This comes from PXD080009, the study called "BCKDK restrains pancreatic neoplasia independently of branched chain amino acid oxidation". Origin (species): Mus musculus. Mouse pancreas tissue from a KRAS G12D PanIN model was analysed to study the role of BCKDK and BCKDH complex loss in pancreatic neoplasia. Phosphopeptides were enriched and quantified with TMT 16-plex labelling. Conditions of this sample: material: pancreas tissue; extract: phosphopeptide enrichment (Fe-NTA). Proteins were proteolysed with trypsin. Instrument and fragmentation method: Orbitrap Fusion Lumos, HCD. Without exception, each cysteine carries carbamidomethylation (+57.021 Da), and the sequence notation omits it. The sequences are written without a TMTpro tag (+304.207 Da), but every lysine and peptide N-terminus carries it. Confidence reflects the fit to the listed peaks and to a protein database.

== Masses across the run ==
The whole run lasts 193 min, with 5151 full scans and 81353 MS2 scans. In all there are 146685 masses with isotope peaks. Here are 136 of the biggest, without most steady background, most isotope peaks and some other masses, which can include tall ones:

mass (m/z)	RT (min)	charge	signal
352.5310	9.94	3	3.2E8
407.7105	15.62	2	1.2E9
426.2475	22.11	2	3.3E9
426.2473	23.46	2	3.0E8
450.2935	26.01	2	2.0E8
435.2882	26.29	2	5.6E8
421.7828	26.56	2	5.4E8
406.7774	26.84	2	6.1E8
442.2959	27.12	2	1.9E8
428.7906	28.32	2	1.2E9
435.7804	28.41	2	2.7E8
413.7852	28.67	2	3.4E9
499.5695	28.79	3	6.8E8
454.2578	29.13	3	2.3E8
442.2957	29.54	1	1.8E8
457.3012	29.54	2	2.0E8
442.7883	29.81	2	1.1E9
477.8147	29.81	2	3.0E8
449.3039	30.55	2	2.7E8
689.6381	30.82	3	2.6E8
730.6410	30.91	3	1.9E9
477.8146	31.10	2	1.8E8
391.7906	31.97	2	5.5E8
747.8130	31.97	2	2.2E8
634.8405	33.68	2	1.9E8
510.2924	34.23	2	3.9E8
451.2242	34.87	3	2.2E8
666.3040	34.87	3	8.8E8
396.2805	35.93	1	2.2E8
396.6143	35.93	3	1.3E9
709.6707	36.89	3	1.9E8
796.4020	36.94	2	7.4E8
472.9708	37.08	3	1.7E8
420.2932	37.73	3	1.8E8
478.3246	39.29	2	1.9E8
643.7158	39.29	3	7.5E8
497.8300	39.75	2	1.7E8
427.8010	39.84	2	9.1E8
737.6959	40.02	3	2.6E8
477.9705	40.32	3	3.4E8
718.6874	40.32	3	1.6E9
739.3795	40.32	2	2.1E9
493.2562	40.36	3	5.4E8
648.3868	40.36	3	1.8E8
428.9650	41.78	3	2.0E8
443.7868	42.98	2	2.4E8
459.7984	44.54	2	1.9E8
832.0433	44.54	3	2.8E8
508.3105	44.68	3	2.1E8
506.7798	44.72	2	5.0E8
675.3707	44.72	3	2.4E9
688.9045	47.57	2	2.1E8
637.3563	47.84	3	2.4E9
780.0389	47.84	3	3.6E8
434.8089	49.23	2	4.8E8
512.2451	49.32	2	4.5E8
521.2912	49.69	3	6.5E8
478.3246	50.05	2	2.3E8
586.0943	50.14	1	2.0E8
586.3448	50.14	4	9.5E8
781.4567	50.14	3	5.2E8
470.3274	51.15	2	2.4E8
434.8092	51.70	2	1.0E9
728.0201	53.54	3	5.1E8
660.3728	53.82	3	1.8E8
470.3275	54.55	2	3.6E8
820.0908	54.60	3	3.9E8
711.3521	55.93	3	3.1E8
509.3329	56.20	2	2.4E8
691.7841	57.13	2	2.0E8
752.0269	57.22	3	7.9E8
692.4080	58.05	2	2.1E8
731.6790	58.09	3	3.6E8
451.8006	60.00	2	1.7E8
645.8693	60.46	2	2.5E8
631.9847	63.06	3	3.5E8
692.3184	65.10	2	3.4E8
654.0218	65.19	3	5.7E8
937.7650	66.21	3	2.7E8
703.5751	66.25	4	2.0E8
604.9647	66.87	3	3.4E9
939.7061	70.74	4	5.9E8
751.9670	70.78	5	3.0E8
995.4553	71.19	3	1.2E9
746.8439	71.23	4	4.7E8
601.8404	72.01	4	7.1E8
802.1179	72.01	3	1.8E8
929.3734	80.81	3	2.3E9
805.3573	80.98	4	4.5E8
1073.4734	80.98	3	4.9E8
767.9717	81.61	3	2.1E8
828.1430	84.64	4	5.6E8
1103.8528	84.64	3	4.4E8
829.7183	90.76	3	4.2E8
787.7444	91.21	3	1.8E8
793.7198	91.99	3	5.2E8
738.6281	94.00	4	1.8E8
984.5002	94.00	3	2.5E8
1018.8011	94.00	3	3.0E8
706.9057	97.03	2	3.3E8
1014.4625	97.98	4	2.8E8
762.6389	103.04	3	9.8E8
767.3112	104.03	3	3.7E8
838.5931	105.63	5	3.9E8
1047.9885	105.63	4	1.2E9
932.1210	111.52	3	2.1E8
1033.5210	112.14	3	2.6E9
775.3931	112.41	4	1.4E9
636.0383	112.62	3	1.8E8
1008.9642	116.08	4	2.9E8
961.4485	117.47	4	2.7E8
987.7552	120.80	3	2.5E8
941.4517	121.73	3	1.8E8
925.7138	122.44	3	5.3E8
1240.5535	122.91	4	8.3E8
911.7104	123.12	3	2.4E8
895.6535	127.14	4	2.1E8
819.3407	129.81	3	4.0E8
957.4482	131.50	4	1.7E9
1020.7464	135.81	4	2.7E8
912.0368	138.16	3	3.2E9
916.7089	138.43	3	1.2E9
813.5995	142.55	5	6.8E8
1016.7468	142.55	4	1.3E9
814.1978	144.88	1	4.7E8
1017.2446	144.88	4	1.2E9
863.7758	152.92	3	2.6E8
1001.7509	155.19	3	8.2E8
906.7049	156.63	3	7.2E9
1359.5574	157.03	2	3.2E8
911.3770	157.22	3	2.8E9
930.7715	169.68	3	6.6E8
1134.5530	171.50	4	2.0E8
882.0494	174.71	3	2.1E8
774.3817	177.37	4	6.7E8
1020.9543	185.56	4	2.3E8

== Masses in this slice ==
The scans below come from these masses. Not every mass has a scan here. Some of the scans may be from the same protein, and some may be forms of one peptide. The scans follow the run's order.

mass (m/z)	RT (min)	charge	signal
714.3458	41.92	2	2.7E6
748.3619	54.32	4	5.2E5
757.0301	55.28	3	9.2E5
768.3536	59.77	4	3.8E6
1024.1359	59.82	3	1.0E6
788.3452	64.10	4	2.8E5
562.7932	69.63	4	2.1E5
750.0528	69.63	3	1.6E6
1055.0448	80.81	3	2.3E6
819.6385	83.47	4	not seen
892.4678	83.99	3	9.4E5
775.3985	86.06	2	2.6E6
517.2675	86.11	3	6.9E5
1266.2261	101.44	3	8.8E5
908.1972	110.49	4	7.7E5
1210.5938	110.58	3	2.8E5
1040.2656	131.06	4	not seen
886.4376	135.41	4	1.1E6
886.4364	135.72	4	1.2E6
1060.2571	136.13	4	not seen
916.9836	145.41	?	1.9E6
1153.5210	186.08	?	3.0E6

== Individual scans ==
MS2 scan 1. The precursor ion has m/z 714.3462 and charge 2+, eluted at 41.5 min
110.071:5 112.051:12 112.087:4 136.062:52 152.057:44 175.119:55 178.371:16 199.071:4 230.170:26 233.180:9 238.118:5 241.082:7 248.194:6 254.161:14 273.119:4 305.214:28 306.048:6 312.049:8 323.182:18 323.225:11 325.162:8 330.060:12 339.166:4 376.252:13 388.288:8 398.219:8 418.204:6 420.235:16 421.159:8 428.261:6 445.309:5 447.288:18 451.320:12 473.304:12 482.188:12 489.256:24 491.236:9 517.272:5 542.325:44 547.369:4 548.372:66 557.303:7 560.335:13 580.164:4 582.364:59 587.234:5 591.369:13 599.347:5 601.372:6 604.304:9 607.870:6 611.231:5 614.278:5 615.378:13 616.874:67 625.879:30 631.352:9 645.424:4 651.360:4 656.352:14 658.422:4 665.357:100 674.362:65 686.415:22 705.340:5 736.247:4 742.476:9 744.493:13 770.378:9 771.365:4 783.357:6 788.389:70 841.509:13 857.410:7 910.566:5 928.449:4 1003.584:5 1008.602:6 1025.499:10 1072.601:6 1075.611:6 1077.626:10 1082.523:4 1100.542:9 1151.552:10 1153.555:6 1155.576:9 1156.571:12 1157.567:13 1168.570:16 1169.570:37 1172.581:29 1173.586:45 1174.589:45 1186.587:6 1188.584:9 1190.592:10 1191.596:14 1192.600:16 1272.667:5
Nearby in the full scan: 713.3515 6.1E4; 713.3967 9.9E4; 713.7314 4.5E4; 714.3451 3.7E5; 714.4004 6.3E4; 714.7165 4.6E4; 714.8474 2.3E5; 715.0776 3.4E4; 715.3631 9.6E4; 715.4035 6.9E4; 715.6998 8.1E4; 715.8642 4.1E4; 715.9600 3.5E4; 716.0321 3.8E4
Peak labels: y_1+ +R (175.119), y_3+ +QD (418.204), y_4+ +V (517.272), y_5+ +S (604.304), y_7+ +PS (788.389), b_2+ +PA (473.304), y_2-NH3+ (273.119), y_7-H2O+ (770.378), y_7-NH3+ (771.365), y_8-H3PO4+ (857.410), y_9-H3PO4+ (928.449), b_3-H3PO4+ (542.325), a_2+ (445.309), prec-H3PO4++ (665.357), prec-H2O++ (705.340), PSSVQD internal (614.278), R-NH3 immonium (112.087), cleaved tag (305.214)
Rank 1: PAS[+79.9663]PSSVQDR [very high, 98%]

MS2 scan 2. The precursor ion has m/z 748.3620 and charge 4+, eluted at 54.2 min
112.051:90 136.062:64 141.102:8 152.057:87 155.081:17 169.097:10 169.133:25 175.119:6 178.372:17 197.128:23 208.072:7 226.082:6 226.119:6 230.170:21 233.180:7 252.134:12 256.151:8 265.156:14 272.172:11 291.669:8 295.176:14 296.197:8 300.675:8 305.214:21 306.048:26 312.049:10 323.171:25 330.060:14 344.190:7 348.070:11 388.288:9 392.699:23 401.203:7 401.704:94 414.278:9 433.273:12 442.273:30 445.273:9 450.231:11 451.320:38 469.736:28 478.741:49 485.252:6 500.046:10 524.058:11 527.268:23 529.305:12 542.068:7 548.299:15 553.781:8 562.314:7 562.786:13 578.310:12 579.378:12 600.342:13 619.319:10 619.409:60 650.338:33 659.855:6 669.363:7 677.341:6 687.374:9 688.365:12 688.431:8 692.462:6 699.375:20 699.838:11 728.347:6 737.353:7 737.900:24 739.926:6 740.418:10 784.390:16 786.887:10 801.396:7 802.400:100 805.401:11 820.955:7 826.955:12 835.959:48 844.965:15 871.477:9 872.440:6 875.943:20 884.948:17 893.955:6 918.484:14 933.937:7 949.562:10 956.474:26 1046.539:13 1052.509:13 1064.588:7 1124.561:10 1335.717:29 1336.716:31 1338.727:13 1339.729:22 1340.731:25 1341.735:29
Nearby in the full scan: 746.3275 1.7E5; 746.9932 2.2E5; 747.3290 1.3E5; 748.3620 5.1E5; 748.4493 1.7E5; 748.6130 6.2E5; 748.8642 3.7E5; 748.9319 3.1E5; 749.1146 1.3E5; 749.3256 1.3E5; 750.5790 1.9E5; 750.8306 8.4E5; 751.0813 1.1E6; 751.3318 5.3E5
Peak labels: y_1+ +K (451.320), y_3+ +PA (619.409), y_14++ (933.937), b_1+ +H (442.273), b_2+ +S (529.305), b_2++ (265.156), b_3+ +A (600.342), b_3++ (300.675), b_4+ +S (687.374), b_4++ (344.190), b_5+ +D (802.400), b_5++ (401.704), b_6++ +P (450.231), b_7+ +G (956.474), b_7++ (478.741), b_8++ +P (527.268), b_9+ +A (1124.561), b_9++ (562.786), y_4-H3PO4+ (688.431), y_11-H3PO4++ (737.353), y_12-H3PO4++ (786.887), y_14-H3PO4++ (884.948), b_2-H2O++ (256.151), b_3-H2O++ (291.669), b_4-H2O+ (669.363), b_5-H2O+ (784.390), b_5-H2O++ (392.699), b_7-H2O++ (469.736), b_9-H2O++ (553.781), a_1+ (414.278), GPA internal (226.119), PGP internal (252.134), PVV internal (296.197), PGPA internal (323.171), cleaved tag (305.214)
Rank 1: HSASDPGPAPVVNSSSRSS[+79.9663]S[+79.9663]PAK [very low, 20%] / HSASDPGPAPVVNSSSRS[+79.9663]SS[+79.9663]PAK [very low, 20%] / HSASDPGPAPVVNSSS[+79.9663]RSSS[+79.9663]PAK [very low, 15%] / HSASDPGPAPVVNSS[+79.9663]SRSSS[+79.9663]PAK [very low, 10%] / another sequence or form [very low, 35%]
Too few site-determining ions to place the modification firmly.
Probable second peptide in the scan: QDEQLQK/2 at m/z 748.93, with b_2+ (548.299), y_2+ (579.378), b_3+ (677.341), y_3+ (692.462), b_4+ (805.401), b_5+ (918.484), y_5+ (949.562), b_6+ (1046.539), y_6+ (1064.588)

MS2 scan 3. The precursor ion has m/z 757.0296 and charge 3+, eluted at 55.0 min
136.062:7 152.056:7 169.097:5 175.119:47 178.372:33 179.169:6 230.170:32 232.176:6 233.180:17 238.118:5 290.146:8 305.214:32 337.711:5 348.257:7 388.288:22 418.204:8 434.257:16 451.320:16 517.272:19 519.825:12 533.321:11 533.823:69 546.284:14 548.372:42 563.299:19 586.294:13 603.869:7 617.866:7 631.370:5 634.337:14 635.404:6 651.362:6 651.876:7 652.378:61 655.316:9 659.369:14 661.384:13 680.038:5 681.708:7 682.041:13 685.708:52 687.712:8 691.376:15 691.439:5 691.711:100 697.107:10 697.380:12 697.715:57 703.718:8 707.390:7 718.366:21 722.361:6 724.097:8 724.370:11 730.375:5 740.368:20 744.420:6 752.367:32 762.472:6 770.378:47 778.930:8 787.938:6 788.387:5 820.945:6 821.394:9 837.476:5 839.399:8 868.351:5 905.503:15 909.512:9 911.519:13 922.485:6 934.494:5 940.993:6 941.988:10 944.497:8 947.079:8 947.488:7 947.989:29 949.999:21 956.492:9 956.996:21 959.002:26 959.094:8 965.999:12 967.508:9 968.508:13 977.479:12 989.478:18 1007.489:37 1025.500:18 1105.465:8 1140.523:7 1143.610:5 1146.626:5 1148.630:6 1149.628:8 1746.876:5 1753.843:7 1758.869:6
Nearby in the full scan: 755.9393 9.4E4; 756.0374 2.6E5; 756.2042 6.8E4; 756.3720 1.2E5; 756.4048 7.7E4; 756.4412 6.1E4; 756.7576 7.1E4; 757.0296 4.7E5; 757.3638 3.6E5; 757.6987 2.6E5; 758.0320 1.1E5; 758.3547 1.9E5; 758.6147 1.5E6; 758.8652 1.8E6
Relative to scan 1, the neutral mass is about 841.39 Da heavier. The peaks in common include scan 1's y_1+, y_3+ and y_4+.
Peak labels: y_1+ +R (175.119), y_2+ +D (290.146), y_3+ +Q (418.204), y_4+ +V (517.272), y_7+ +PSS[+79.9663] (868.351), b_1+ +E (434.257), b_2+ +E (563.299), b_3+ +A (634.337), b_4++ +K (533.823), b_6++ +PA (617.866), y_5-H3PO4+ (586.294), y_7-H3PO4+ (770.378), y_10-H3PO4+ (1105.465), b_7-H3PO4++ (652.378), b_9-H3PO4++ (744.420), prec-H3PO4+++ (724.370), cleaved tag (305.214)
Rank 1: EEAKPAS[+79.9663]PSS[+79.9663]VQDR [very high, 98%]

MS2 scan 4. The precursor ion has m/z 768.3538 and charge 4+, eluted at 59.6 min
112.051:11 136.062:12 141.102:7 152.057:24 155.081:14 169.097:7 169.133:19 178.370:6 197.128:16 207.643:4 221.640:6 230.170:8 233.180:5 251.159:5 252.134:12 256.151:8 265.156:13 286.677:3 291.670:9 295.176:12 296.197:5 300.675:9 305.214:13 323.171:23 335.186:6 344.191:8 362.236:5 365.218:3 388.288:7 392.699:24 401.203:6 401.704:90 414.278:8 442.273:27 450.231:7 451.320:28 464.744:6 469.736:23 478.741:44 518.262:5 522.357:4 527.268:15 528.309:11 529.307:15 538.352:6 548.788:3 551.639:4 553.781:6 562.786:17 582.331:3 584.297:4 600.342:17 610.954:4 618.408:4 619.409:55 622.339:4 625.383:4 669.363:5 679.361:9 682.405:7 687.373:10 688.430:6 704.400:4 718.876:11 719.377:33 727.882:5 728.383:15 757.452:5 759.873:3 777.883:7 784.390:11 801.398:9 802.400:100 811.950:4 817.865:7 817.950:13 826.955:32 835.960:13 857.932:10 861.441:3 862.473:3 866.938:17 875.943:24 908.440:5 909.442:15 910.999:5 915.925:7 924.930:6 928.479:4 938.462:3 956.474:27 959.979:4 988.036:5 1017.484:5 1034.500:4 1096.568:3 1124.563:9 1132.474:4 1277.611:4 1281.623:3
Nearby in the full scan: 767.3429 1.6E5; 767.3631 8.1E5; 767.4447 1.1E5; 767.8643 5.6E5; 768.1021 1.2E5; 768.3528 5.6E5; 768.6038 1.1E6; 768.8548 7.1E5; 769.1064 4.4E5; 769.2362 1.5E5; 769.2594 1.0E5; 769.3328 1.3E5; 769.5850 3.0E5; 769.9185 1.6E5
Peak labels: y_1+ +K (451.320), y_2+ +A (522.357), y_3+ +P (619.409), b_1+ +H (442.273), b_1++ (221.640), b_2+ +S (529.307), b_2++ (265.156), b_3+ +A (600.342), b_3++ (300.675), b_4+ +S (687.373), b_4++ (344.191), b_5+ +D (802.400), b_5++ (401.704), b_6++ +P (450.231), b_7+ +G (956.474), b_7++ (478.741), b_8++ +P (527.268), b_9+ +A (1124.563), b_9++ (562.786), y_4-H3PO4+ (688.430), y_14-H3PO4++ (924.930), b_2-H2O++ (256.151), b_3-H2O+ (582.331), b_3-H2O++ (291.670), b_4-H2O+ (669.363), b_4-H2O++ (335.186), b_5-H2O+ (784.390), b_5-H2O++ (392.699), b_7-H2O+ (938.462), b_7-H2O++ (469.736), b_8-H2O++ (518.262), b_9-H2O++ (553.781), a_1+ (414.278), a_7+ (928.479), a_9+ (1096.568), PA-CO internal (141.102), PG internal (155.081), PA internal (169.097), PV-CO internal (169.133), PV internal (197.128), PGP internal (252.134), PVV internal (296.197), PGPA internal (323.171), PAPV internal (365.218), cleaved tag (305.214)
Rank 1: HSASDPGPAPVVNSSSRS[+79.9663]S[+79.9663]S[+79.9663]PAK [very low, 10%] / HSASDPGPAPVVNSSS[+79.9663]RS[+79.9663]SS[+79.9663]PAK [very low, 10%] / HSASDPGPAPVVNSS[+79.9663]S[+79.9663]RSSS[+79.9663]PAK [very low, 10%] / HSASDPGPAPVVNSSS[+79.9663]RSS[+79.9663]S[+79.9663]PAK [very low, 10%] / another sequence or form [low, 60%]
Too few site-determining ions to place the modification firmly.

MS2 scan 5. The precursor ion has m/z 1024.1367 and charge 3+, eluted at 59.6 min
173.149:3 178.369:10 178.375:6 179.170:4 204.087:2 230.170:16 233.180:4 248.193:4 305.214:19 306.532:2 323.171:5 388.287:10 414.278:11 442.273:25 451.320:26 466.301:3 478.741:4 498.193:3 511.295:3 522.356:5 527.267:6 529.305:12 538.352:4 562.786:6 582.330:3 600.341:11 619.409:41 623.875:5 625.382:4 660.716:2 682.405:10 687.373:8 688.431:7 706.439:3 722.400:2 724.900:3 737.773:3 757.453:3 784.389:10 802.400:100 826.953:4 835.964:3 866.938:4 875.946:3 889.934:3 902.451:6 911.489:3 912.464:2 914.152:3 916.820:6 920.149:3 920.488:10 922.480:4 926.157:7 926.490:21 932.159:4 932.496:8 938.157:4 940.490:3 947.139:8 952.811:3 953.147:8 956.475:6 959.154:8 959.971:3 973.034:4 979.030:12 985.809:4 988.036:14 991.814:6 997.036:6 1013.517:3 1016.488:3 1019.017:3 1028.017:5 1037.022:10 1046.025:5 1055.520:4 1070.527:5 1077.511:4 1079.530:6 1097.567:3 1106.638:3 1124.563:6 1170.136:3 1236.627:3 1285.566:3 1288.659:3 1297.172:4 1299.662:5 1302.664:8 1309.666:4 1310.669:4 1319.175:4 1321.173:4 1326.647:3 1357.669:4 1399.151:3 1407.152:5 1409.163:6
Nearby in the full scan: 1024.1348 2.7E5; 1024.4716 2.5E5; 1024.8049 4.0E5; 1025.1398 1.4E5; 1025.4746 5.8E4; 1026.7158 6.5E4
Peak labels: y_1+ +K (451.320), y_2+ +A (522.356), y_3+ +P (619.409), b_1+ +H (442.273), b_2+ +S (529.305), b_3+ +A (600.341), b_4+ +S (687.373), b_5+ +D (802.400), b_7+ +PG (956.475), b_7++ (478.741), b_8++ +P (527.267), b_9+ +A (1124.563), b_9++ (562.786), y_4-H3PO4+ (688.431), b_2-H2O+ (511.295), b_3-H2O+ (582.330), b_5-H2O+ (784.389), b_11-H2O+ (1302.664), a_1+ (414.278), PGPA internal (323.171), cleaved tag (305.214)
Rank 1: HSASDPGPAPVVNSSSRS[+79.9663]S[+79.9663]S[+79.9663]PAK [very low, 5%] / HSASDPGPAPVVNSS[+79.9663]S[+79.9663]RSSS[+79.9663]PAK [very low, 5%] / HSASDPGPAPVVNSSS[+79.9663]RSS[+79.9663]S[+79.9663]PAK [very low, 5%] / HSASDPGPAPVVNSSS[+79.9663]RS[+79.9663]SS[+79.9663]PAK [very low, 5%] / another sequence or form [moderate, 80%]
Too few site-determining ions to place the modification firmly.

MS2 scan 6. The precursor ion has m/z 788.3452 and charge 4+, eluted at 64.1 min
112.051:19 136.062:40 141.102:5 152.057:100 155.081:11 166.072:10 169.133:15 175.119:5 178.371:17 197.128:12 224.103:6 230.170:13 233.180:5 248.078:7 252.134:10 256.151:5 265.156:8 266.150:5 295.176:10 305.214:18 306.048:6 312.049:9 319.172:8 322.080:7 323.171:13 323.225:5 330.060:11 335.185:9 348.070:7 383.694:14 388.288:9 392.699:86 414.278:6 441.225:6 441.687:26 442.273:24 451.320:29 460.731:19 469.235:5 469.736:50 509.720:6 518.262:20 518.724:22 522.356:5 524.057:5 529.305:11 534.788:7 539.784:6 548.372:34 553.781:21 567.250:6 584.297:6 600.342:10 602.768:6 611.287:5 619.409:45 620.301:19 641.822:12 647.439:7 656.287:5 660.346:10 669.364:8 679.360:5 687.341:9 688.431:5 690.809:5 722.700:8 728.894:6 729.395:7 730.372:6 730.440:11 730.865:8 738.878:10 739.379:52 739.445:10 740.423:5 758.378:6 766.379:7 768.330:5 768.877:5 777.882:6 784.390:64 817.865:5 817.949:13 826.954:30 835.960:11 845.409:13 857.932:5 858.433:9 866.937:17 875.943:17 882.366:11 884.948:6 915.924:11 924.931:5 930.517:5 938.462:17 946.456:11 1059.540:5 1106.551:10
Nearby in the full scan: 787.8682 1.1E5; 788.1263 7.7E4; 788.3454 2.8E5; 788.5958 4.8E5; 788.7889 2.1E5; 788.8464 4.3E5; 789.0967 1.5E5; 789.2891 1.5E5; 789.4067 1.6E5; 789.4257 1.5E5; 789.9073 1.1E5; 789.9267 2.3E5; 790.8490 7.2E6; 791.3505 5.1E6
Peak labels: y_1+ +K (451.320), y_2+ +A (522.356), y_3+ +P (619.409), b_1+ +H (442.273), b_2+ +S (529.305), b_2++ (265.156), b_3+ +A (600.342), b_5+ +S[+79.9663]D (882.366), b_5++ (441.687), b_7++ +PG (518.724), b_8++ +P (567.250), b_9++ +A (602.768), y_4-H3PO4+ (688.431), y_14-H3PO4++ (924.931), b_2-H2O++ (256.151), b_4-H3PO4+ (669.364), b_4-H3PO4++ (335.185), b_5-H3PO4+ (784.390), b_5-H3PO4++ (392.699), b_6-H3PO4++ (441.225), b_7-H3PO4+ (938.462), b_7-H3PO4++ (469.736), b_7-H2O++ (509.720), b_8-H3PO4++ (518.262), b_9-H3PO4+ (1106.551), b_9-H3PO4++ (553.781), a_1+ (414.278), PGP internal (252.134), PAP internal (266.150), PGPA internal (323.171), cleaved tag (305.214)
Rank 1: HSAS[+79.9663]DPGPAPVVNSS[+79.9663]S[+79.9663]RSSS[+79.9663]PAK [very low, 10%] / HSAS[+79.9663]DPGPAPVVNSS[+79.9663]SRSS[+79.9663]S[+79.9663]PAK [very low, 10%] / HSAS[+79.9663]DPGPAPVVNS[+79.9663]SSRSS[+79.9663]S[+79.9663]PAK [very low, 10%] / HSAS[+79.9663]DPGPAPVVNSSS[+79.9663]RSS[+79.9663]S[+79.9663]PAK [very low, 10%] / another sequence or form [low, 60%]
Too few site-determining ions to place the modification firmly.

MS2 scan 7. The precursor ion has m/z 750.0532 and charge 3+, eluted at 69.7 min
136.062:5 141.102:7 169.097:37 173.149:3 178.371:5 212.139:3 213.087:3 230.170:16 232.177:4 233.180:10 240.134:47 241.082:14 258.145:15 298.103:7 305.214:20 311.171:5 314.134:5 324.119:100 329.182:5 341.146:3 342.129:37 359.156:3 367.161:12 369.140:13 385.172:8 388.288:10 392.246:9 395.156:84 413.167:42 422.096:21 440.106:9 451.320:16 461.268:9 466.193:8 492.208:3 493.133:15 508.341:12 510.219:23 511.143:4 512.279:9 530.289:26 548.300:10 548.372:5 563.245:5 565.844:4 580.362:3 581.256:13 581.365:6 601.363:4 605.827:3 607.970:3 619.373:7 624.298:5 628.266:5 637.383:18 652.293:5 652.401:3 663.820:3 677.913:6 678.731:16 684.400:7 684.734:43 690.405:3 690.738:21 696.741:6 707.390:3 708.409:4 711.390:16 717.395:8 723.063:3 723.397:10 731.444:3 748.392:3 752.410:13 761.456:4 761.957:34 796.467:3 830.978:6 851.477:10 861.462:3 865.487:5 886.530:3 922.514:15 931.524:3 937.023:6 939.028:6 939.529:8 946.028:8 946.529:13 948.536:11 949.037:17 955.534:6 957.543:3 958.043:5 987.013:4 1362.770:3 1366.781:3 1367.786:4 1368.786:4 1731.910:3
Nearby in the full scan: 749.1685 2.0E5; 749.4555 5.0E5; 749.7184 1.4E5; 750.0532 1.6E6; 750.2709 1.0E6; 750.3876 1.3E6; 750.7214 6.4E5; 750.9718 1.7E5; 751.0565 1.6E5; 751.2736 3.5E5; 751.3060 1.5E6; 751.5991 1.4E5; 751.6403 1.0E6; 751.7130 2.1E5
Peak labels: y_1+ +K (451.320), y_2+ +G (508.341), y_3+ +E (637.383), y_4+ +D (752.410), y_5+ +V (851.477), y_6+ +A (922.514), y_7++ +K (677.913), y_9++ +PA (761.957), b_1+ +S (392.246), b_6++ (663.820), y_3-H2O+ (619.373), y_10-H3PO4++ (796.467), b_2-H3PO4+ (461.268), b_3-H3PO4+ (628.266), prec-H3PO4+++ (717.395), cleaved tag (305.214)
Rank 1: SS[+79.9663]S[+79.9663]PAKAVDEGK [high, 90%]

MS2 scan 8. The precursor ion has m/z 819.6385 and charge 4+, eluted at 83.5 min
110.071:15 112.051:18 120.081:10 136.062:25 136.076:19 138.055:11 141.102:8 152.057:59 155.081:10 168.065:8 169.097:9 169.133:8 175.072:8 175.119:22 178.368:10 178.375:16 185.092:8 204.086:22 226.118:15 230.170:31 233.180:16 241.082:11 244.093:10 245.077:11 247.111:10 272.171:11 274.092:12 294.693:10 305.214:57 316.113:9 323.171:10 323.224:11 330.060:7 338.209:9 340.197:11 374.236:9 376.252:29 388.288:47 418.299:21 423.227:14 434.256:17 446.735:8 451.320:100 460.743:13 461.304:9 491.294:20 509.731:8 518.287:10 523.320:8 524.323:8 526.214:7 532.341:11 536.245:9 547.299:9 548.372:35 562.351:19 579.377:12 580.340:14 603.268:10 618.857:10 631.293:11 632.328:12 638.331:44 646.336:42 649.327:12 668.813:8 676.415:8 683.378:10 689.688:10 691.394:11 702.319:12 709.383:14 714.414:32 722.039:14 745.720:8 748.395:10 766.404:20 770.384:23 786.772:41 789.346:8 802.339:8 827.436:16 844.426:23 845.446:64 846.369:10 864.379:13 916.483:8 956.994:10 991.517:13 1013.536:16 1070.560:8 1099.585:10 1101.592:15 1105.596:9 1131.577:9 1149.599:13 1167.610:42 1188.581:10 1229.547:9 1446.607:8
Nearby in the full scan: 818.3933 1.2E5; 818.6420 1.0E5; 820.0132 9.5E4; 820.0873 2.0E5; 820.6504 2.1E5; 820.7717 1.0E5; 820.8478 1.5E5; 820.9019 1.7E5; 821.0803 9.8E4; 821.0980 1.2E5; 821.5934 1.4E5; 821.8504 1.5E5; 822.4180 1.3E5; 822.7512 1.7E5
Peak labels: y_1+ +R (175.119), y_6+ (649.327), y_7+ +V (748.395), y_8+ +P (845.446), y_8++ (423.227), y_9+ +A (916.483), y_10+ +P (1013.536), y_11+ +G (1070.560), y_12+ +P (1167.610), b_1+ +W (491.294), y_8-H2O+ (827.436), y_12-H2O+ (1149.599), y_17-NH3++ (864.379), H immonium (110.071), cleaved tag (305.214)
Rank 1: WPS[+79.9663]EASGKHS[+79.9663]ASDPGPAPVVNSSSR [very low, 30%] / WPS[+79.9663]EASGKHSAS[+79.9663]DPGPAPVVNSSSR [very low, 15%] / WPS[+79.9663]EAS[+79.9663]GKHSASDPGPAPVVNSSSR [very low, 15%] / WPSEAS[+79.9663]GKHS[+79.9663]ASDPGPAPVVNSSSR [very low, 15%] / another sequence or form [very low, 25%]
Too few site-determining ions to place the modification firmly.

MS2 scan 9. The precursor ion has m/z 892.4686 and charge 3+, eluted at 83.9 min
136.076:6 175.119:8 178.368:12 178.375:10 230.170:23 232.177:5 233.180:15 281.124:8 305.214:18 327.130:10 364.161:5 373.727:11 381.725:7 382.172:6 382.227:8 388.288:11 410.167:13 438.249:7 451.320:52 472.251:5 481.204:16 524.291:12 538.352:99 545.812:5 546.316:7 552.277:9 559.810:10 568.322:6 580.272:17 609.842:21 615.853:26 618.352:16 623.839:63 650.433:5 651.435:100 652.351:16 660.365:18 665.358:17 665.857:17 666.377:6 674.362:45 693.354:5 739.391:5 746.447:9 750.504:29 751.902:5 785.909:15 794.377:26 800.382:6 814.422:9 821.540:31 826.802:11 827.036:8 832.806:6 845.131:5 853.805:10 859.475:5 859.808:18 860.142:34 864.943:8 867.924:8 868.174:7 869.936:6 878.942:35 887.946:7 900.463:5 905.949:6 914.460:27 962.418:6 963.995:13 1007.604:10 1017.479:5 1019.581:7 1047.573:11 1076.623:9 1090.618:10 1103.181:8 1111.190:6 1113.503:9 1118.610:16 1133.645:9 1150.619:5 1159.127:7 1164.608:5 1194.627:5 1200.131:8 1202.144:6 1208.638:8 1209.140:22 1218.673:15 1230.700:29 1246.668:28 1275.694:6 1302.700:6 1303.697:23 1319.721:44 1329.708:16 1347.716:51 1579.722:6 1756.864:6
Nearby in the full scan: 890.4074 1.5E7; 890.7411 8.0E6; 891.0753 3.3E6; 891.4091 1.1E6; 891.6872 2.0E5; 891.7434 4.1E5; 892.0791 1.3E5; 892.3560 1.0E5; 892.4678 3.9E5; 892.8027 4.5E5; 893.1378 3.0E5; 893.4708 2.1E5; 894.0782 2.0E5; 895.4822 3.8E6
Peak labels: y_1+ +K (451.320), y_2+ +S (538.352), y_3+ +L (651.435), y_4+ +V (750.504), y_5+ +A (821.540), y_7+ +GE (1007.604), b_4+ (746.447), b_4++ (373.727), b_5++ +E (438.249), b_7+ +TA (1047.573), b_7++ (524.291), b_8+ +A (1118.610), b_8++ (559.810), b_9+ +Q (1246.668), b_9++ (623.839), b_10+ +T (1347.716), b_10++ (674.362), y_8-H3PO4+ (1076.623), y_9-H3PO4+ (1133.645), y_10-H3PO4+ (1230.700), y_10-H3PO4++ (615.853), y_11-H3PO4++ (666.377), b_10-H2O+ (1329.708), b_10-H2O++ (665.358), b_13-H3PO4++ (785.909), b_14-H3PO4++ (814.422), b_15-H3PO4+ (1756.864), b_15-H3PO4++ (878.942), b_16-H3PO4++ (914.460), b_17-H3PO4++ (963.995), a_7+ (1019.581), a_8+ (1090.618), a_9+ (1218.673), a_10+ (1319.721), prec-H3PO4+++ (859.808), cleaved tag (305.214), b_10-H2O++ 13C (665.857), prec-H3PO4+++ 13C (860.142)
Rank 1: GLRDETAAQTPGS[+79.9663]GEAVLSK [very high, 99%]

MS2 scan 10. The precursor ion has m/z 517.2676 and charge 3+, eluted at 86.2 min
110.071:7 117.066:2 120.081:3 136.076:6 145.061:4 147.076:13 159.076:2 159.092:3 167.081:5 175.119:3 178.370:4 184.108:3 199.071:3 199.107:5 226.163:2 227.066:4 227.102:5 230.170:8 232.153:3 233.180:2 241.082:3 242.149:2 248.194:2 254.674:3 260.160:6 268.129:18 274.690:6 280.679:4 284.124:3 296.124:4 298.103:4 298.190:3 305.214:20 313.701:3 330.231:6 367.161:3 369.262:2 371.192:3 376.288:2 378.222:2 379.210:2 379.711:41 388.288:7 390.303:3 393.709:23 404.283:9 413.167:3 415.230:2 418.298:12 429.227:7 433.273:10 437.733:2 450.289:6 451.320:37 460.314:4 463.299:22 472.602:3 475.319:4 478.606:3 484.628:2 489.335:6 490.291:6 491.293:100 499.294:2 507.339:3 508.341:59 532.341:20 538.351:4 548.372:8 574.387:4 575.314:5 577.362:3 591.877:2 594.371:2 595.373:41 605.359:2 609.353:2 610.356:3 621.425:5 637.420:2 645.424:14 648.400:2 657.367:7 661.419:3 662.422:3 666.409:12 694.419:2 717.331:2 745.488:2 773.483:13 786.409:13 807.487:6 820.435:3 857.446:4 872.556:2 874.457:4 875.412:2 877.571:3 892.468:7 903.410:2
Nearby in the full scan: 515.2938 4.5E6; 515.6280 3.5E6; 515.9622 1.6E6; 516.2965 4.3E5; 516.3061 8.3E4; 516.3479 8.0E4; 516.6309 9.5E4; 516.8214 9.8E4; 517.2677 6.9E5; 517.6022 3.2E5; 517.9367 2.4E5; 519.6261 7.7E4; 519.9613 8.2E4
Peak labels: y_1+ +K (451.320), y_1++ (226.163), y_2+ +G (508.341), y_2++ (254.674), y_3+ +S (595.373), y_3++ (298.190), y_4+ +A (666.409), b_1+ +W (491.293), y_3-H2O+ (577.362), y_4-H2O+ (648.400), b_3-H3PO4+ (657.367), b_4-H3PO4+ (786.409), b_5-H3PO4+ (857.446), a_1+ (463.299), W immonium (159.092), cleaved tag (305.214)
Rank 1: WPS[+79.9663]EASGK [very high, 99%]

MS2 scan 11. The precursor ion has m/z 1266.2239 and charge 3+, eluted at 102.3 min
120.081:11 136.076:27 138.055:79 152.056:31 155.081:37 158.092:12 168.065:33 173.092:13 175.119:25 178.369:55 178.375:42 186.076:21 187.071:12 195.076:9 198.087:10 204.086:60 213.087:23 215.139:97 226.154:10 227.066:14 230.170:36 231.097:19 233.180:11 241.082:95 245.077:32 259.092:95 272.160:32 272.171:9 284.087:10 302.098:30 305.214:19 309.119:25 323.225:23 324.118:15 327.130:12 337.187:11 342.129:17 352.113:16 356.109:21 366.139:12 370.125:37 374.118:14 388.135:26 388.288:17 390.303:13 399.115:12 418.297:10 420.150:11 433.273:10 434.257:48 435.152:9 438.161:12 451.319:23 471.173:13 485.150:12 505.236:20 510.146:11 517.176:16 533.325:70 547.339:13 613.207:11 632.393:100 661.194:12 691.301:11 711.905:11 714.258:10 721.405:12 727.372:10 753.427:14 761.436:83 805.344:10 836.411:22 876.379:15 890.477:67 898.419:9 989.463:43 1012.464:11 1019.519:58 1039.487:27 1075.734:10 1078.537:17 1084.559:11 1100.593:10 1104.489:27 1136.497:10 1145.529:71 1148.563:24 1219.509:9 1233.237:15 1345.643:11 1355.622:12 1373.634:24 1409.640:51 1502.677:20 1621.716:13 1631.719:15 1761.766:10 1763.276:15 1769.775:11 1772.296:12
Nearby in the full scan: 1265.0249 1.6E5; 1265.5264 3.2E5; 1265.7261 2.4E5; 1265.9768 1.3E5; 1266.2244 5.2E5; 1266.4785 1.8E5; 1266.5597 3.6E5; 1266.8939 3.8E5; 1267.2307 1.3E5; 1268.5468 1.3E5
Peak labels: y_1+ +R (175.119), y_5+ (505.236), y_7+ +GE (691.301), y_8+ +N (805.344), y_9+ +A (876.379), y_10+ +L (989.463), y_11+ +D (1104.489), y_12+ +D (1219.509), b_1+ +L (418.297), b_2+ +E (547.339), b_4+ +CE (836.411), b_6+ +LE (1078.537), b_9+ +SED (1409.640), b_11+ +PD (1621.716), y_1-NH3+ (158.092), y_18-H3PO4++ (1039.487), y_20-H3PO4++ (1145.529), b_19-H3PO4++ (1355.622), a_1+ (390.303), cleaved tag (305.214)
Rank 1: LECELESEDPDKGGNES[+79.9663]DDLANGETGGDR [very high, 99%]

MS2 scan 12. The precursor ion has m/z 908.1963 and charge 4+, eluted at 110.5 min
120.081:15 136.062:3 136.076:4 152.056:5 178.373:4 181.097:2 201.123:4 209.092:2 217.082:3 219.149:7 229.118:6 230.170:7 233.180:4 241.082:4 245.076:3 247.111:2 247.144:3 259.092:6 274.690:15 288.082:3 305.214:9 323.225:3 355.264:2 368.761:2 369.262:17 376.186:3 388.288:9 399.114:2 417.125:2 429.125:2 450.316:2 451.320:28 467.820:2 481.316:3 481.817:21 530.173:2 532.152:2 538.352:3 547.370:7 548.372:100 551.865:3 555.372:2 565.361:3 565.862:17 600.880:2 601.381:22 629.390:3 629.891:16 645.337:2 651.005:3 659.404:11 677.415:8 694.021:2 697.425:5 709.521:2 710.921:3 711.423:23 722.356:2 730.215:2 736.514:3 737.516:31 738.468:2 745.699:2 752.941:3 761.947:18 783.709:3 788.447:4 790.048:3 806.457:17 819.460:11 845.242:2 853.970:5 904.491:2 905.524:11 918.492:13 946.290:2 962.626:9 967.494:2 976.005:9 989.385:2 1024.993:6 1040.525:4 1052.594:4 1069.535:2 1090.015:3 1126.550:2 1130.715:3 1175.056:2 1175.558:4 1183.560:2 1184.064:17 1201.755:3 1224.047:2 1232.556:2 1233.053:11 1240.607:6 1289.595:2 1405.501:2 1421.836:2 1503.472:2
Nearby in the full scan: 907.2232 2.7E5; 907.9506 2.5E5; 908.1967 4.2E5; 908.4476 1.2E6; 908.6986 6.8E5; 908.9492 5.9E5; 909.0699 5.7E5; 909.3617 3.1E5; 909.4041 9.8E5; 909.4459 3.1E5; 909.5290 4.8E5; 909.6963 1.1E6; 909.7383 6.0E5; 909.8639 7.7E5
Peak labels: y_1+ +K (451.320), y_2+ +P (548.372), y_2++ (274.690), y_3+ +E (677.415), y_4+ +E (806.457), y_5+ +V (905.524), y_6+ +F (1052.594), b_1+ +K (737.516), b_1++ (369.262), b_3+ +PQ (962.626), b_3++ (481.817), b_5+ +PA (1130.715), b_5++ (565.862), b_6+ +A (1201.755), b_6++ (601.381), b_7++ +G (629.891), b_8+ +Y (1421.836), b_8++ (711.423), b_9++ +T (761.947), b_10++ +D (819.460), b_13++ +S[+79.9663]ED (1024.993), b_17++ (1233.053), b_18++ +L (1289.595), y_3-H2O+ (659.404), y_4-H2O+ (788.447), b_9-H2O++ (752.941), b_11-H3PO4++ (853.970), b_12-H3PO4++ (918.492), b_13-H3PO4++ (976.005), b_14-H3PO4++ (1040.525), b_16-H3PO4++ (1126.550), b_17-H3PO4++ (1184.064), b_17-H2O++ (1224.047), b_18-H3PO4++ (1240.607), a_1+ (709.521), DL-CO internal (201.123), TD internal (217.082), FV-CO internal (219.149), DL internal (229.118), EE-H2O internal (241.082), ED internal (245.076), FV internal (247.144), EE internal (259.092), GDD internal (288.082), DLF internal (376.186), DEGD internal (417.125), F immonium (120.081), Y immonium (136.076), cleaved tag (305.214)
Rank 1: KPQPAAGYTDS[+79.9663]EDEGDDLFVEEPK [high, 95%]

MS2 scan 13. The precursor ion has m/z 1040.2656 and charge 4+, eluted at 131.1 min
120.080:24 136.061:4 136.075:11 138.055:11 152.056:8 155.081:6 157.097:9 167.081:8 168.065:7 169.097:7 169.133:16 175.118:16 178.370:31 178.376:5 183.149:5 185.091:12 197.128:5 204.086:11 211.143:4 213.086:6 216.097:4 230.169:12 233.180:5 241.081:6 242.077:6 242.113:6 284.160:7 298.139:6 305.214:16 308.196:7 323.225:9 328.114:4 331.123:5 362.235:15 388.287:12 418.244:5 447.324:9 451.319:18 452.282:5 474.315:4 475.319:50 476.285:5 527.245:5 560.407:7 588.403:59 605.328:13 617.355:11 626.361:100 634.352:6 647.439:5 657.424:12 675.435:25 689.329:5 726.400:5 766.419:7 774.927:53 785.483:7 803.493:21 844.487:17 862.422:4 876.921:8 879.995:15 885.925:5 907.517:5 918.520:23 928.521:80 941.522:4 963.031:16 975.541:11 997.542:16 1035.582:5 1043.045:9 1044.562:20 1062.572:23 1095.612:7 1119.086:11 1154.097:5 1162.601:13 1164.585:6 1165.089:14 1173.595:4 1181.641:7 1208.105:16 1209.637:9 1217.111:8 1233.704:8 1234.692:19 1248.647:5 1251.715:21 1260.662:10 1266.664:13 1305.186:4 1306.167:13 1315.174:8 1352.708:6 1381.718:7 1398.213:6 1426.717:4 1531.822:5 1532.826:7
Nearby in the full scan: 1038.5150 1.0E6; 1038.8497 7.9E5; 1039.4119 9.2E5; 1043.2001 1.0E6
Peak labels: y_1+ +R (175.118), y_4+ +TLS (476.285), y_6+ +SA (634.352), y_8+ +PL (844.487), y_12+ (1251.715), y_12++ (626.361), y_14++ +AE (726.400), y_15++ +P (774.927), y_17++ +PL (879.995), y_18++ +P (928.521), b_1+ +G (362.235), b_2+ +L (475.319), b_3+ +L (588.403), b_4+ +S (675.435), b_5+ +Q (803.493), y_12-H2O+ (1233.704), y_12-NH3+ (1234.692), y_12-H2O++ (617.355), y_15-NH3+ (1531.822), y_15-NH3++ (766.419), y_19-H3PO4++ (963.031), y_20-H3PO4++ (1043.045), y_23-H3PO4++ (1164.585), y_24-H3PO4++ (1208.105), y_26-H3PO4++ (1306.167), y_28-H3PO4++ (1398.213), y_29-H3PO4++ (1426.717), b_4-H2O+ (657.424), b_5-H2O+ (785.483), b_8-NH3+ (1044.562), b_10-NH3+ (1248.647), a_2+ (447.324), a_3+ (560.407), a_4+ (647.439), GP internal (155.081), PS-CO internal (157.097), PS-H2O internal (167.081), PA internal (169.097), PV-CO internal (169.133), PL-CO internal (183.149), PS internal (185.091), PV internal (197.128), PL internal (211.143), SQ internal (216.097), GPS internal (242.113), SPV internal (284.160), PAE internal (298.139), PPL internal (308.196), SGGE internal (331.123), PVSGGE internal (527.245), PPLPAE internal (605.328), F immonium (120.080), cleaved tag (305.214), y_23-H3PO4++ 13C (1165.089), y_15-NH3+ 13C (1532.826)
Rank 1: GLLSQNGSFGPSPVSGGECS[+79.9663]PPLPAEPPGRPLSATLSR [high, 95%]

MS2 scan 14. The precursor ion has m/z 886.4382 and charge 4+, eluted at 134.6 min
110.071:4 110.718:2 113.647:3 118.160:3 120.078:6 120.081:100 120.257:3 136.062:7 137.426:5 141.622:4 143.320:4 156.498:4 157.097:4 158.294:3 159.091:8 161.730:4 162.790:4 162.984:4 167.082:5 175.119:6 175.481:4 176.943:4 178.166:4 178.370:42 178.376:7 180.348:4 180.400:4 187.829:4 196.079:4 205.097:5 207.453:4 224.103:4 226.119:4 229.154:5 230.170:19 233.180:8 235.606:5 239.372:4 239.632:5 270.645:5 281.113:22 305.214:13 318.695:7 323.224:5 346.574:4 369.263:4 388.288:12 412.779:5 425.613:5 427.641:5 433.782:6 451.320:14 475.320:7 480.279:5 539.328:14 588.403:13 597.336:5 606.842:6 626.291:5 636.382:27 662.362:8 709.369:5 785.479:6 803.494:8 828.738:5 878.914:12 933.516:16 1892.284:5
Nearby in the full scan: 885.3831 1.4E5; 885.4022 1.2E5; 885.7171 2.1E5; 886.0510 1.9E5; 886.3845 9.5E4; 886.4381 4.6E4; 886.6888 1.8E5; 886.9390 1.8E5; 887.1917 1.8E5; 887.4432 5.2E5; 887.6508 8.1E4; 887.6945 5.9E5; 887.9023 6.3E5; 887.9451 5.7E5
Peak labels: y_2+ +PL (229.154), y_5+ +PGR (539.328), y_6+ +P (636.382), y_6++ (318.695), y_9+ +PAE (933.516), b_2+ +GL (475.320), b_3+ +L (588.403), b_5+ +SQ (803.494), b_5-H2O+ (785.479), F immonium (120.081), cleaved tag (305.214)
Rank 1: GLLSQNGSFGPSPVSGGECS[+79.9663]PPLPAEPPGRPL [very low, 30%] / GLLSQNGSFGPS[+79.9663]PVSGGECSPPLPAEPPGRPL [very low, 20%] / another sequence or form [low, 50%]
Too few site-determining ions to place the modification firmly.

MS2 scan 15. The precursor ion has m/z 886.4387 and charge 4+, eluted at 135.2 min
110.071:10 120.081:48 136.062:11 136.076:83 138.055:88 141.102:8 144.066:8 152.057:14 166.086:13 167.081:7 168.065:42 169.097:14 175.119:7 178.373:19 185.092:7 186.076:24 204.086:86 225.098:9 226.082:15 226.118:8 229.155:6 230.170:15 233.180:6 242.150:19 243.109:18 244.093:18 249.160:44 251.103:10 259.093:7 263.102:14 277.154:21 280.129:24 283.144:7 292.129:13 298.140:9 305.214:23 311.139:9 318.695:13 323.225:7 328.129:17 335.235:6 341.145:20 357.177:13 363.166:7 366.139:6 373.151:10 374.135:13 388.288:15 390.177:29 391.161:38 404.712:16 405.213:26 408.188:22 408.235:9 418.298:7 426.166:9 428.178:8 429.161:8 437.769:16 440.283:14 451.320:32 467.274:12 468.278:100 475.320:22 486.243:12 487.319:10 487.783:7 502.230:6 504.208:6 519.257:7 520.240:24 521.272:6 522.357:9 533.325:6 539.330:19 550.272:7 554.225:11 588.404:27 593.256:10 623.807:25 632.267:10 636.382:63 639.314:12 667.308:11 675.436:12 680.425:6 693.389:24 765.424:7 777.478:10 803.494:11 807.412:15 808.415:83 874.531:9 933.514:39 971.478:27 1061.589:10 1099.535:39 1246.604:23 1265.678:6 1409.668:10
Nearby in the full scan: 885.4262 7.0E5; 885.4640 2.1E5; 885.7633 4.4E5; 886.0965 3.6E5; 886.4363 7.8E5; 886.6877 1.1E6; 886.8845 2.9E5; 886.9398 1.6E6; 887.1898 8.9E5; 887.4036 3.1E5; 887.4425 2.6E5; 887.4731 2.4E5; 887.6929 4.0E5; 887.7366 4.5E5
Peak labels: y_2+ +PL (229.155), y_5+ +PGR (539.330), y_6+ +P (636.382), y_6++ (318.695), y_7+ +E (765.424), y_9+ +PA (933.514), b_2+ +GL (475.320), b_3+ +L (588.404), b_4+ +S (675.436), b_5+ +Q (803.494), b_8+ +NGS (1061.589), b_10+ +FG (1265.678), F immonium (120.081), cleaved tag (305.214)
Rank 1: GLLSQNGSFGPS[+79.9663]PVSGGECSPPLPAEPPGRPL [low, 50%] / GLLSQNGSFGPSPVSGGECS[+79.9663]PPLPAEPPGRPL [very low, 35%] / GLLSQNGSFGPSPVS[+79.9663]GGECSPPLPAEPPGRPL [very low, 5%]
Too few site-determining ions to place the modification firmly.

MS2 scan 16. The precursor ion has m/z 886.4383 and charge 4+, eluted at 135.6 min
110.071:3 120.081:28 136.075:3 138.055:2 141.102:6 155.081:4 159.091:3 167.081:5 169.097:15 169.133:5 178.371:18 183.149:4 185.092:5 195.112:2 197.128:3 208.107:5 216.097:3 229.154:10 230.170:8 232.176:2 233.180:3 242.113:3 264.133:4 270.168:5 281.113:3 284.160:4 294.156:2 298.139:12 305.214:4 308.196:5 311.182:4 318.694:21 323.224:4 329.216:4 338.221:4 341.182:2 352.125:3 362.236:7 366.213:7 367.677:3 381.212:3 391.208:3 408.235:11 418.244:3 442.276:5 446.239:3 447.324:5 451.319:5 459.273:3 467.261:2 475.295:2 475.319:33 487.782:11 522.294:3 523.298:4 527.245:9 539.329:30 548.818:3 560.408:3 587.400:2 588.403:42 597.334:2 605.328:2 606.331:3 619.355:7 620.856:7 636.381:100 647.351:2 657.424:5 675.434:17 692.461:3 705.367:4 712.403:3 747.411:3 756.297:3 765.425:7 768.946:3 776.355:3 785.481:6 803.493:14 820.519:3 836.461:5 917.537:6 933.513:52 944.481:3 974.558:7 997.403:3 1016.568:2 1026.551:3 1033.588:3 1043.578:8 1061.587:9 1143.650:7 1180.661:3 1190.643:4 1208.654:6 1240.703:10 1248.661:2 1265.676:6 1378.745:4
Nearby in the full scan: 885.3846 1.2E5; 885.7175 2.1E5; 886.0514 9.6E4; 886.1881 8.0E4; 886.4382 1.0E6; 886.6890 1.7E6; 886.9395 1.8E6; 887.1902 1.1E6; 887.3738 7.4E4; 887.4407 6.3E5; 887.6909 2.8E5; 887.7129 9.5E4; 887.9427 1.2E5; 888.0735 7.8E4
Peak labels: y_2+ +PL (229.154), y_4+ +GR (442.276), y_5+ +P (539.329), y_5++ (270.168), y_6+ +P (636.381), y_6++ (318.694), y_7+ +E (765.425), y_8+ +A (836.461), y_9+ +P (933.513), y_9++ (467.261), y_11+ +PL (1143.650), y_12+ +P (1240.703), y_12++ (620.856), b_1+ +G (362.236), b_2+ +L (475.319), b_3+ +L (588.403), b_4+ +S (675.434), b_5+ +Q (803.493), b_6+ +N (917.537), b_7+ +G (974.558), b_8+ +S (1061.587), b_9+ +F (1208.654), b_10+ +G (1265.676), y_6-NH3+ (619.355), y_7-H2O+ (747.411), b_4-H2O+ (657.424), b_5-H2O+ (785.481), b_8-H2O+ (1043.578), b_9-H2O+ (1190.643), b_10-NH3+ (1248.661), a_2+ (447.324), a_3+ (560.408), a_8+ (1033.588), a_9+ (1180.661), PA-CO internal (141.102), GP internal (155.081), PS-H2O internal (167.081), PA internal (169.097), PV-CO internal (169.133), PS internal (185.092), PP internal (195.112), PV internal (197.128), SQ internal (216.097), GPS internal (242.113), SPV internal (284.160), PAE internal (298.139), PPL internal (308.196), PGR internal (311.182), PVSG internal (341.182), PSPV internal (381.212), PPGR internal (408.235), PVSGGE internal (527.245), PPLPAE internal (605.328), F immonium (120.081), cleaved tag (305.214)
Rank 1: GLLSQNGSFGPSPVSGGECS[+79.9663]PPLPAEPPGRPL [low, 50%] / GLLSQNGSFGPS[+79.9663]PVSGGECSPPLPAEPPGRPL [low, 45%] / GLLSQNGSFGPSPVS[+79.9663]GGECSPPLPAEPPGRPL [very low, 5%]
Too few site-determining ions to place the modification firmly.

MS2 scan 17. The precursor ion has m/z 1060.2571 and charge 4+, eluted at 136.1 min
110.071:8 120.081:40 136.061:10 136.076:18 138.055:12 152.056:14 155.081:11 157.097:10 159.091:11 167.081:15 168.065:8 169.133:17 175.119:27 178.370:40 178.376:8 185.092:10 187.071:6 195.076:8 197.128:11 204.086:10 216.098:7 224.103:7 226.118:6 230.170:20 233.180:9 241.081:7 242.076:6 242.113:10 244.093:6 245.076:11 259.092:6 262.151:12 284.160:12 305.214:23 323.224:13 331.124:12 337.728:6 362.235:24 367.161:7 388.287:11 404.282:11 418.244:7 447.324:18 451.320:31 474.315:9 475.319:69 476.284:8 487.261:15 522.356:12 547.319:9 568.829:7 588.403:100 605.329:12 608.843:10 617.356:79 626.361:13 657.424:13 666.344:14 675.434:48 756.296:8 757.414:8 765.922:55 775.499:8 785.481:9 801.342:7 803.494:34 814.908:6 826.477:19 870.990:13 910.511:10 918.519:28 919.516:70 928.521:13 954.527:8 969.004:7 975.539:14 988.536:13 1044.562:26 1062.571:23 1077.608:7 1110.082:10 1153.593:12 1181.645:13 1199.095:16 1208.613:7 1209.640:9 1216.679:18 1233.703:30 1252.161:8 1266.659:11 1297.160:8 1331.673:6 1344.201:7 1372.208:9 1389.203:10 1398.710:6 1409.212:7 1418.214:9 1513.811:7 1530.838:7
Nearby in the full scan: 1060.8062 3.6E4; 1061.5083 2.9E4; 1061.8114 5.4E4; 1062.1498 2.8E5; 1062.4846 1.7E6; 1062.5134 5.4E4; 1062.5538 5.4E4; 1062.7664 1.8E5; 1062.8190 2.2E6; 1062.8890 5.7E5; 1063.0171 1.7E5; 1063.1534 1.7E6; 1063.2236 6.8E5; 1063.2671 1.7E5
Peak labels: y_1+ +R (175.119), y_2+ +S (262.151), y_4+ +TL (476.284), y_5+ +A (547.319), y_12+ (1331.673), y_12++ (666.344), y_15++ +PAE (814.908), b_1+ +G (362.235), b_2+ +L (475.319), b_3+ +L (588.403), b_4+ +S (675.434), b_5+ +Q (803.494), y_8-H3PO4+ (826.477), y_11-H3PO4++ (568.829), y_12-H3PO4+ (1233.703), y_12-H3PO4++ (617.356), y_15-H3PO4+ (1530.838), y_15-H3PO4++ (765.922), y_17-H3PO4++ (870.990), y_18-H3PO4++ (919.516), b_4-H2O+ (657.424), b_5-H2O+ (785.481), b_8-NH3+ (1044.562), a_2+ (447.324), a_5+ (775.499), GP internal (155.081), SP-CO internal (157.097), SP-H2O internal (167.081), PV-CO internal (169.133), SP internal (185.092), GE internal (187.071), PV internal (197.128), SQ internal (216.098), GGE internal (244.093), PVS internal (284.160), SGGE internal (331.124), PPLPAE internal (605.329), F immonium (120.081), cleaved tag (305.214)
Rank 1: GLLSQNGSFGPS[+79.9663]PVSGGECSPPLPAEPPGRPLS[+79.9663]ATLSR [low, 45%] / GLLSQNGSFGPSPVSGGECS[+79.9663]PPLPAEPPGRPLS[+79.9663]ATLSR [very low, 30%] / GLLSQNGSFGPSPVS[+79.9663]GGECSPPLPAEPPGRPLS[+79.9663]ATLSR [very low, 10%] / another sequence or form [very low, 15%]
Too few site-determining ions to place the modification firmly.

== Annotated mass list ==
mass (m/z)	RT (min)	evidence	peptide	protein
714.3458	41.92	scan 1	PAS[+79.9663]PSSVQDR	Mia3
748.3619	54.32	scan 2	HSASDPGPAPVVNSSSRSS[+79.9663]S[+79.9663]PAK (only a guess)	Mia3, if the peptide is right
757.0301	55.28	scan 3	EEAKPAS[+79.9663]PSS[+79.9663]VQDR	Mia3
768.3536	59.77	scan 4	HSASDPGPAPVVNSSSRS[+79.9663]S[+79.9663]S[+79.9663]PAK (only a guess)	Mia3, if the peptide is right
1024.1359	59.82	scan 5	HSASDPGPAPVVNSSSRS[+79.9663]S[+79.9663]S[+79.9663]PAK (only a guess)	Mia3, if the peptide is right
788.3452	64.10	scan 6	HSAS[+79.9663]DPGPAPVVNSS[+79.9663]S[+79.9663]RSSS[+79.9663]PAK (only a guess)	Mia3, if the peptide is right
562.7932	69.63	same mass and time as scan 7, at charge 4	SS[+79.9663]S[+79.9663]PAKAVDEGK	Mia3
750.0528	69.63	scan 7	SS[+79.9663]S[+79.9663]PAKAVDEGK	Mia3
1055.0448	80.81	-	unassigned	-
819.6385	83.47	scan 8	WPS[+79.9663]EASGKHS[+79.9663]ASDPGPAPVVNSSSR (only a guess)	Mia3, if the peptide is right
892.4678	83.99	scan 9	GLRDETAAQTPGS[+79.9663]GEAVLSK	Mia3
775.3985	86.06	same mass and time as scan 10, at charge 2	WPS[+79.9663]EASGK	Mia3
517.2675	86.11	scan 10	WPS[+79.9663]EASGK	Mia3
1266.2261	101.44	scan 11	LECELESEDPDKGGNES[+79.9663]DDLANGETGGDR	Mia3
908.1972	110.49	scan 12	KPQPAAGYTDS[+79.9663]EDEGDDLFVEEPK	Mia3
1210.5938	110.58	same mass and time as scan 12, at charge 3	KPQPAAGYTDS[+79.9663]EDEGDDLFVEEPK	Mia3
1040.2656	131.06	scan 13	GLLSQNGSFGPSPVSGGECS[+79.9663]PPLPAEPPGRPLSATLSR	Mia3
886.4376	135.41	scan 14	GLLSQNGSFGPSPVSGGECS[+79.9663]PPLPAEPPGRPL (only a guess)	Mia3, if the peptide is right
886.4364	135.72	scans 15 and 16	GLLSQNGSFGPS[+79.9663]PVSGGECSPPLPAEPPGRPL (site uncertain)	Mia3
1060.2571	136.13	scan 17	GLLSQNGSFGPS[+79.9663]PVSGGECSPPLPAEPPGRPLS[+79.9663]ATLSR (site uncertain)	Mia3
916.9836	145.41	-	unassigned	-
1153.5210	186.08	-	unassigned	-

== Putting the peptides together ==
- Scans 1, 3, 7, 9, 10, 11, 12, 13, 15, 16 and 17: 9 peptides of Transport and Golgi organization protein 1 homolog (Mia3, Q8BI84). These scans cover residues 411-434, 808-827, 1442-1470, 1686-1723, 1743-1750, 1768-1779 and 1909-1922 of its 1930 residues. Scans 2, 4, 5, 6, 8 and 14 may belong here too.